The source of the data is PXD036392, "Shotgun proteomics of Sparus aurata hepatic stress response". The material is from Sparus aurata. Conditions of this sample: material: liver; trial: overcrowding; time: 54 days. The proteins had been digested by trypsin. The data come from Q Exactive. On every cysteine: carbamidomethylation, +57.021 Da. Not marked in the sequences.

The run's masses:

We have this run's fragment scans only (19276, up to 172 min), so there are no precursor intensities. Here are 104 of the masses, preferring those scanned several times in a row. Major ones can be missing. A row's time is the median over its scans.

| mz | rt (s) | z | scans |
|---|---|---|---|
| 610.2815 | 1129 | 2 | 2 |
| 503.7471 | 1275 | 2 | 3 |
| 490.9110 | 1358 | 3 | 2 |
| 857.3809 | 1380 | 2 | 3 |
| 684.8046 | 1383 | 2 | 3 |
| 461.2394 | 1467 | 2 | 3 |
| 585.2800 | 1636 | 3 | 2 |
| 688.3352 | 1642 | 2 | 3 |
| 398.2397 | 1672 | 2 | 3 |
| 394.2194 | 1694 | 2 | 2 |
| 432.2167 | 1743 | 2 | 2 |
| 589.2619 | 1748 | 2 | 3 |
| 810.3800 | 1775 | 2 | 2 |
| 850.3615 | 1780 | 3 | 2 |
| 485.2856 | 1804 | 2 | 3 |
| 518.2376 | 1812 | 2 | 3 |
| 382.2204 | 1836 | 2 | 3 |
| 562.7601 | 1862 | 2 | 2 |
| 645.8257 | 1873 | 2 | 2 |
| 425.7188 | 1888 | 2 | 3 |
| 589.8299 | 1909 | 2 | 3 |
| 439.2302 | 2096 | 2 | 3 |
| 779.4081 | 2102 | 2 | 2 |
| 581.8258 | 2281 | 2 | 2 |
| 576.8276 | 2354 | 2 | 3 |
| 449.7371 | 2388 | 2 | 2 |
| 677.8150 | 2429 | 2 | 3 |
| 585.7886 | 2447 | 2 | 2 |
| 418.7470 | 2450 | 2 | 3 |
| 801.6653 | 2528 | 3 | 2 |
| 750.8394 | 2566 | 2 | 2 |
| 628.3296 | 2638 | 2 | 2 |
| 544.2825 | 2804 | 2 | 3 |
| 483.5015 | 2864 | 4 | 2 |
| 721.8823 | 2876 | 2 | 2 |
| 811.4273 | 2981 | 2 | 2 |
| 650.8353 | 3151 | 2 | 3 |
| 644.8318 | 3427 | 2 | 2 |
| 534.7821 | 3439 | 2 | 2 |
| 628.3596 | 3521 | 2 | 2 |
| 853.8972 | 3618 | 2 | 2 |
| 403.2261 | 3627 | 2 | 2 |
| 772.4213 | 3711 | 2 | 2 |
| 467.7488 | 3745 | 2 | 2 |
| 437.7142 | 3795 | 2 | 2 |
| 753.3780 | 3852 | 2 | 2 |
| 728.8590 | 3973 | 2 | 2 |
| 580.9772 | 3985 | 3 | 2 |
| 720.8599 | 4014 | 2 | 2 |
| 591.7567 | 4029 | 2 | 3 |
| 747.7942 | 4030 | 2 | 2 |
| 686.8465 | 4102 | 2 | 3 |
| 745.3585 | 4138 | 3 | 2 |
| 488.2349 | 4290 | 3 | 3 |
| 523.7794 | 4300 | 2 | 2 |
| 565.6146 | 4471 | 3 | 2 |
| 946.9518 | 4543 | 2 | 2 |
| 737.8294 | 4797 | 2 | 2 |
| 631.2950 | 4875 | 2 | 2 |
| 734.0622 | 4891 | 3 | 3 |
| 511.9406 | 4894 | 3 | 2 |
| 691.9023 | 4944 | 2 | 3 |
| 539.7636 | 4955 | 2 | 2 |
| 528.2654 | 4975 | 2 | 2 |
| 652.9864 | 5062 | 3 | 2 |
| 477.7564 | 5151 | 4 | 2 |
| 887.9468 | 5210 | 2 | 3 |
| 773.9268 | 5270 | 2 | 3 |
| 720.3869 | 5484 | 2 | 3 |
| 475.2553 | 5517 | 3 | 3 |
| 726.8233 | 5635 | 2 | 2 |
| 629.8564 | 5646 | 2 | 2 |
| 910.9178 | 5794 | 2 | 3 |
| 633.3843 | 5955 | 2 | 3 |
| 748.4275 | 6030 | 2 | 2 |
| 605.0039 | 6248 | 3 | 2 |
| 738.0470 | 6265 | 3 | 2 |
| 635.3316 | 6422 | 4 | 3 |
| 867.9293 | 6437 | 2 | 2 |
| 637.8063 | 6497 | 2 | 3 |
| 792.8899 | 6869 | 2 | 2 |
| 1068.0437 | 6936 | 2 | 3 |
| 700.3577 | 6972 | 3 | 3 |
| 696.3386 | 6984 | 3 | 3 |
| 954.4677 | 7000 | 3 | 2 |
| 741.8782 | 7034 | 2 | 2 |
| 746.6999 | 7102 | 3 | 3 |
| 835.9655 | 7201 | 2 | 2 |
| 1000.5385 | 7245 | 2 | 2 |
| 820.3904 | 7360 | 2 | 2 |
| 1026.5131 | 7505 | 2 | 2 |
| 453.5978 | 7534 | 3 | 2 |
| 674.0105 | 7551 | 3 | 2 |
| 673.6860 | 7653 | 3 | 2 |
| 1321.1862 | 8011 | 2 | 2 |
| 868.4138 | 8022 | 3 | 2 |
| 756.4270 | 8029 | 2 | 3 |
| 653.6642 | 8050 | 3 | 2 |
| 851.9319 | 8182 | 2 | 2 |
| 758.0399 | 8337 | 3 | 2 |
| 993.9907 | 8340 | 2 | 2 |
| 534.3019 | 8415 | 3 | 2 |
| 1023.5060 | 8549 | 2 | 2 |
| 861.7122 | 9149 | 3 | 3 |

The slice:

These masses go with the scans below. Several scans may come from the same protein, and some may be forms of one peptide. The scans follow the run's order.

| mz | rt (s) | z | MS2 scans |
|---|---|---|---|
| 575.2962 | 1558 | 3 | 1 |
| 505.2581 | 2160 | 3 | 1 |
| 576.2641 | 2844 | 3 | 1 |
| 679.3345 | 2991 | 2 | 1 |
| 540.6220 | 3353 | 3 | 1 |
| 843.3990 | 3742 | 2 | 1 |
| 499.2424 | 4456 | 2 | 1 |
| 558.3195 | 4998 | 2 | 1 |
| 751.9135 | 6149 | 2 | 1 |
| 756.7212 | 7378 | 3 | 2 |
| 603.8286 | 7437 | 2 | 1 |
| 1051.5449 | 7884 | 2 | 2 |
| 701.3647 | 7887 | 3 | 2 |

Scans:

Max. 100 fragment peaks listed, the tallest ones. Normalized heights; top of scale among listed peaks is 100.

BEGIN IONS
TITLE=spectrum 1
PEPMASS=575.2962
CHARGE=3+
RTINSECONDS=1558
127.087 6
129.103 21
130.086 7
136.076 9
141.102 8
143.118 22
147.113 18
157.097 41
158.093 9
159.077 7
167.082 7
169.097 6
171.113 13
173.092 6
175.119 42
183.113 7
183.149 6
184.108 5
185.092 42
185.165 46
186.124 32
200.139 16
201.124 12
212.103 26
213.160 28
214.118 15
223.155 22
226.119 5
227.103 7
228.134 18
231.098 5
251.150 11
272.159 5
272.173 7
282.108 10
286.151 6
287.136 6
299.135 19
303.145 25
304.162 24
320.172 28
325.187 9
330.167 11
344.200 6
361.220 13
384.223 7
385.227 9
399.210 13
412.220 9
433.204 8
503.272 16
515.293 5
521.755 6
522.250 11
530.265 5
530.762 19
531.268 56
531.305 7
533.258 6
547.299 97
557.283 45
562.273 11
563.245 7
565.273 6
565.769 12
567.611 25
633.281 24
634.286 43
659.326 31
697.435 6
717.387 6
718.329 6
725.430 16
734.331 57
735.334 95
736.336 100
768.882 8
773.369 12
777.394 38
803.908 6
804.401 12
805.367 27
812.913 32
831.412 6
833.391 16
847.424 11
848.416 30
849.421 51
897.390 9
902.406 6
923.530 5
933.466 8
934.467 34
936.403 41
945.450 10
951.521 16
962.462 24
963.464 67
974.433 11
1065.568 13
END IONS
Assignments: Imm-Y = 136.076 | a2 = 143.118 | y1-NH3 = 158.093 | b2 = 171.113 | y1 = 175.119 | b3 = 272.159 | y5++ = 330.167 | y3 = 399.210 | b5 = 515.293 | y4 = 562.273 | y5 = 659.326 | a7 = 697.435 | b7 = 725.430 | y13-NH3++ = 768.882 | y6 = 773.369 | y13++ = 777.394 | y14-H2O++ = 803.908 | y14-NH3++ = 804.401 | y14++ = 812.913 | y7 = 902.406 | a9 = 923.530 | b9 = 951.521 | b10 = 1065.568
Proposed peptide: VATSRPLPENPYHSR (confidence 0.90)
Protein: NADH dehydrogenase [ubiquinone] 1 alpha subcomplex subunit 8 (NDUFA8, A0A671XTE8)

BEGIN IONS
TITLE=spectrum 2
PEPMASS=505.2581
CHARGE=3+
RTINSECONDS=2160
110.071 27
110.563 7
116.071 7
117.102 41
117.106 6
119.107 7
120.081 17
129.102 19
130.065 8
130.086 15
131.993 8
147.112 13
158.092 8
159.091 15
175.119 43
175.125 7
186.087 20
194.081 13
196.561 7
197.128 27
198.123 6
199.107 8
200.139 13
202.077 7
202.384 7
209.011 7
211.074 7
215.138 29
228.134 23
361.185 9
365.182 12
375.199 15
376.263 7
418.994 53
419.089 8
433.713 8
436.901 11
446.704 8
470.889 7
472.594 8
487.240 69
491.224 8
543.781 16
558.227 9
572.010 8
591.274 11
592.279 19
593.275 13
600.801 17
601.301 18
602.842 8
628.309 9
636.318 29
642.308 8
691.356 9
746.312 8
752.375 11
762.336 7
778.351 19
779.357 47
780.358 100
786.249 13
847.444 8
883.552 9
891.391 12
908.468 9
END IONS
Assignments: y1-NH3 = 158.092 | y1 = 175.119 | a2 = 215.138 | y6-H2O++ = 365.182 | y8++ = 487.240 | y9++ = 543.781 | y10++ = 600.801 | y10++ isotope = 601.301 | y5-H2O = 628.309 | y11++ = 636.318
Proposed peptide: ELANLPETEGERR (confidence 0.90)
Protein: Vitellogenin domain-containing protein (apobb.1, A0A671W882)

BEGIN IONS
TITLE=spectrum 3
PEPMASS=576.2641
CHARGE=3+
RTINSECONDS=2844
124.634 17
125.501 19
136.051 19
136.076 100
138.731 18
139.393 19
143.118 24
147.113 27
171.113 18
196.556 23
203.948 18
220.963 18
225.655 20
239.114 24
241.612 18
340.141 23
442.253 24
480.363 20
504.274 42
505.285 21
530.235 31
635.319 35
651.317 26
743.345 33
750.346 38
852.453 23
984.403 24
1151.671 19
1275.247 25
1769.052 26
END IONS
Assignments: Imm-Y = 136.076 | y1 = 147.113 | b2 = 239.114 | y5 = 504.274 | b4 = 530.235 | y6 = 635.319 | b6 = 743.345 | y7 = 750.346
Proposed peptide: HTYQVNYADMTANAK (confidence 0.99)
Protein: Vitellogenin domain-containing protein (apobb.1, A0A671W882)

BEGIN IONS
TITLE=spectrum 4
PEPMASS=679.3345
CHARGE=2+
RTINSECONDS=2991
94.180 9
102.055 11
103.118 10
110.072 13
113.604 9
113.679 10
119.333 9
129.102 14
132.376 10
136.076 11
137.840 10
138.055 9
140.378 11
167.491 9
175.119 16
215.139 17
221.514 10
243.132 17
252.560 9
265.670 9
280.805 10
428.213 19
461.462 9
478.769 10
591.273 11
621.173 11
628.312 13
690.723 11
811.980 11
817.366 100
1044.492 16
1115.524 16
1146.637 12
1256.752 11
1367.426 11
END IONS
Assignments: a1 = 102.055 | y1 = 175.119 | a2 = 215.139 | b2 = 243.132 | b4 = 428.213 | y5 = 591.273 | y7 = 817.366 | y9 = 1044.492 | y10 = 1115.524
Proposed peptide: ELANLPETEGER (confidence 0.99)
Protein: Vitellogenin domain-containing protein (apobb.1, A0A671W882)

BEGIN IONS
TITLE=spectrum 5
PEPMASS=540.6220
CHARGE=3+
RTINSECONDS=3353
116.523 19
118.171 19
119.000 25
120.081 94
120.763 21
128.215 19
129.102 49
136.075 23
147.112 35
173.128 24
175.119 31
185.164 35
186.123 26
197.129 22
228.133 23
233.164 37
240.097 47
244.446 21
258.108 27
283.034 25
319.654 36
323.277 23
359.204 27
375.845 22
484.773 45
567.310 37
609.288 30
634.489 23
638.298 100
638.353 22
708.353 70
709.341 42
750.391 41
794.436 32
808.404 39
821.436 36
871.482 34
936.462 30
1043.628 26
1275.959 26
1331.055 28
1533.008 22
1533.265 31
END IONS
Assignments: y1 = 175.119 | b2-H2O = 240.097 | b2 = 258.108 | y5++ = 319.654 | b5-H2O = 567.310 | y5 = 638.298 | y6 = 709.341 | b7-H2O = 794.436 | y7 = 808.404 | y8 = 936.462
Proposed peptide: QELTLVQVAPHNDR (confidence 0.90)
Protein: Vitellogenin domain-containing protein (apobb.1, A0A671W882)

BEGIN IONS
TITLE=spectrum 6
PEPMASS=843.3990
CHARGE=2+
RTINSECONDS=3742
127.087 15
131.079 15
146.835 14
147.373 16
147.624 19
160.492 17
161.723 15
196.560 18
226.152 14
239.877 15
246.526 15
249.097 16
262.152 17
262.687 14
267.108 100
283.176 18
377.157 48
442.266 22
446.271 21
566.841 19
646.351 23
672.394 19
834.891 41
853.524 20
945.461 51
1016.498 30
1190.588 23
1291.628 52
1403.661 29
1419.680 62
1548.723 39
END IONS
Assignments: b2-H2O = 249.097 | y2 = 262.152 | b2 = 267.108 | b3-H2O = 377.157 | y4 = 446.271 | y6 = 646.351 | precursor-NH3++ = 834.891 | y11 = 1190.588 | y12 = 1291.628 | y13 = 1419.680 | y14 = 1548.723
Proposed peptide: HEQTGNMELAEALSR (confidence 0.99)
Protein: Dolichyl-diphosphooligosaccharide--protein glycosyltransferase 48 kDa subunit (DDOST, A0A671URB6)

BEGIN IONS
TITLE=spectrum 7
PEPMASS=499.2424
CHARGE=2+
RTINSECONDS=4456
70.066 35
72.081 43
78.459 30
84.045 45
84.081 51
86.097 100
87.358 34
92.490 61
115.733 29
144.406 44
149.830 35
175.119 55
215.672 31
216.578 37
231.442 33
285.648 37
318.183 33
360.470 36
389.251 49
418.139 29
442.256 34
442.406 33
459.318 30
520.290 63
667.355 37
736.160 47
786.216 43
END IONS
Assignments: Imm-L/I = 86.097 | y1 = 175.119 | y3 = 389.251 | y4 = 520.290 | y5 = 667.355
Proposed peptide: DNTFMTLR (confidence 0.99)
Protein: Vitellogenin domain-containing protein (apobb.1, A0A671W882)

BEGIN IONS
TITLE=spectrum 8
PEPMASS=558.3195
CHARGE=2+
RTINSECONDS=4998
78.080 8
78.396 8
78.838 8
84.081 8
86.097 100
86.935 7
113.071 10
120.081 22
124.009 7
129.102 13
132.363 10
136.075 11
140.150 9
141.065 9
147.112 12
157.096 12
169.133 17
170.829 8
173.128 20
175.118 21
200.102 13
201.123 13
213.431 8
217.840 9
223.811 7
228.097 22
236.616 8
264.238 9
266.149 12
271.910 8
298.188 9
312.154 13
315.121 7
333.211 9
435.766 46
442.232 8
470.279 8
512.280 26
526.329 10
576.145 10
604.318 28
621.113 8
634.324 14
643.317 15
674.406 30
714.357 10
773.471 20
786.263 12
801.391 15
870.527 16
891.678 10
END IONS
Assignments: Imm-K-NH3 = 84.081 | Imm-L/I = 86.097 | y1-H2O = 129.102 | b2-H2O = 141.065 | y1 = 147.112 | b3-H2O = 228.097 | int. PVD = 312.154 | y3 = 333.211 | y8++ = 435.766 | b5 = 442.232 | y9-H2O++ = 470.279 | y6 = 674.406 | y7 = 773.471 | y8 = 870.527
Proposed peptide: GTSPVDILSVK (confidence 0.99)
Protein: Vitellogenin domain-containing protein (apobb.1, A0A671W882)

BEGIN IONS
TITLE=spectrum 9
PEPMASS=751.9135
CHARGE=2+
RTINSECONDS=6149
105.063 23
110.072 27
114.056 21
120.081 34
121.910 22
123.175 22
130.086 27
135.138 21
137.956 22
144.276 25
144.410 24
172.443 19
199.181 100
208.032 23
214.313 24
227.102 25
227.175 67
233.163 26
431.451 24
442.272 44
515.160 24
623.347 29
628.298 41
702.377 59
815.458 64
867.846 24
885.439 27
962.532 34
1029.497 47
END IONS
Assignments: Imm-F = 120.081 | y1-NH3 = 130.086 | a2 = 199.181 | b2 = 227.175 | y4-NH3 = 442.272 | y6 = 702.377 | y7 = 815.458 | y8 = 962.532
Proposed peptide: LLEANFINEAQLK (confidence 0.90)
Protein: Vitellogenin domain-containing protein (apobb.1, A0A671W882)

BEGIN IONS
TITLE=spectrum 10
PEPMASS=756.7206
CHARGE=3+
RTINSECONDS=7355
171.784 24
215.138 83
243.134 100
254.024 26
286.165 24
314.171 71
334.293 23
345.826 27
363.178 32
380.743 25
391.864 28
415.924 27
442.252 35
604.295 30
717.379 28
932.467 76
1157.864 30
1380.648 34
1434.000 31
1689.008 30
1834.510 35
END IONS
Assignments: a2 = 215.138 | b2 = 243.134 | b3 = 314.171 | int. PQH = 363.178 | y5 = 604.295 | y6 = 717.379 | y8 = 932.467
Proposed peptide: LEALPQHVSDFVSQLNVEDK (confidence 0.90)
Protein: Vitellogenin domain-containing protein (apobb.1, A0A671W882)

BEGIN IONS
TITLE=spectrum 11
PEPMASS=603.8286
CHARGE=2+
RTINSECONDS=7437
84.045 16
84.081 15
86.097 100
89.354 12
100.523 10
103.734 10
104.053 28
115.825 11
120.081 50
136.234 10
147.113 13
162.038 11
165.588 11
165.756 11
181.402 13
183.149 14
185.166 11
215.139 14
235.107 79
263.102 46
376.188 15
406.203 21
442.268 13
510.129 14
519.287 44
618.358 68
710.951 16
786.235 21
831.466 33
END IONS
Assignments: Imm-L/I = 86.097 | Imm-F = 120.081 | a2 = 235.107 | b2 = 263.102 | b3 = 376.188 | y4 = 406.203 | y5 = 519.287 | y6 = 618.358 | y8 = 831.466
Proposed peptide: DFINVVLSSGR (confidence 0.99)
Protein: Vitellogenin domain-containing protein (apobb.1, A0A671W882)

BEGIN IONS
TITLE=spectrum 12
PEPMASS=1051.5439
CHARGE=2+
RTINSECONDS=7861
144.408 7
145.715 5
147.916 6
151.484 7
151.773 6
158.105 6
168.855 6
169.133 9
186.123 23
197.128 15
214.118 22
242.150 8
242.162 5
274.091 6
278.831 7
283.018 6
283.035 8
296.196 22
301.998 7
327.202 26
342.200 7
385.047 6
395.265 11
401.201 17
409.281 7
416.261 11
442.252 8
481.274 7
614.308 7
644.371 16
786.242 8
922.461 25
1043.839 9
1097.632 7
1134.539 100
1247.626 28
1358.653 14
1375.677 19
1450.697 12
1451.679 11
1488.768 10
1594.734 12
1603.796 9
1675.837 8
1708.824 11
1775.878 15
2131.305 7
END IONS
Assignments: a2 = 186.123 | b2 = 214.118 | int. IQ = 242.150 | b3 = 327.202 | int. ITAD = 401.201 | y4 = 416.261 | b5-H2O = 481.274 | b6 = 614.308 | y6 = 644.371 | y8 = 922.461 | y10 = 1134.539 | y11 = 1247.626 | y12-NH3 = 1358.653 | y12 = 1375.677 | y13 = 1488.768 | y14 = 1603.796 | y16 = 1775.878
Proposed peptide: NVITADIQIPDYDVEAGLR (confidence 0.99)
Protein: Vitellogenin domain-containing protein (apobb.1, A0A671W882)

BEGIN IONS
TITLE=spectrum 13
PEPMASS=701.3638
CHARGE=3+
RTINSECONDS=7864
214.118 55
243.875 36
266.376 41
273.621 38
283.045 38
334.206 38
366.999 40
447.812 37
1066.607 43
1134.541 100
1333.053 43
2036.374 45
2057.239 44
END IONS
Assignments: b2 = 214.118 | y10 = 1134.541
Proposed peptide: NVITADIQIPDYDVEAGLR (confidence 0.60)
Protein: Vitellogenin domain-containing protein (apobb.1, A0A671W882), if the peptide is right

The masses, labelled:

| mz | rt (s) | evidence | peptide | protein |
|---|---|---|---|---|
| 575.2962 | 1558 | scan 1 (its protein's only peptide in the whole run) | VATSRPLPENPYHSR | NDUFA8 (rests on one peptide) |
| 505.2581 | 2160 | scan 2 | ELANLPETEGERR | apobb.1 |
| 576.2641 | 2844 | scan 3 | HTYQVNYADMTANAK | apobb.1 |
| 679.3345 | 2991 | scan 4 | ELANLPETEGER | apobb.1 |
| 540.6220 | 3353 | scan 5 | QELTLVQVAPHNDR | apobb.1 |
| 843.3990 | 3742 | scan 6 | HEQTGNMELAEALSR | DDOST |
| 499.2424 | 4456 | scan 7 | DNTFMTLR | apobb.1 |
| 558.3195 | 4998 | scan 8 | GTSPVDILSVK | apobb.1 |
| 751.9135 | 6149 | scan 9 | LLEANFINEAQLK | apobb.1 |
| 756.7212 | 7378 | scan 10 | LEALPQHVSDFVSQLNVEDK | apobb.1 |
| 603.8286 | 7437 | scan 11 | DFINVVLSSGR | apobb.1 |
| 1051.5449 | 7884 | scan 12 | NVITADIQIPDYDVEAGLR | apobb.1 |
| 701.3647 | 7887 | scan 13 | NVITADIQIPDYDVEAGLR (uncertain) | apobb.1, if the peptide is right |

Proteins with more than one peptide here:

- Scans 2, 3, 4, 5, 7, 8, 9, 10, 11 and 12: 10 peptides of Vitellogenin domain-containing protein (apobb.1, A0A671W882). These scans cover residues 259-272, 308-320, 458-465, 1023-1041, 1357-1367, 1708-1720, 1743-1757, 1989-2008 and 2332-2342 of its 3768 residues. Scan 13 may belong here too.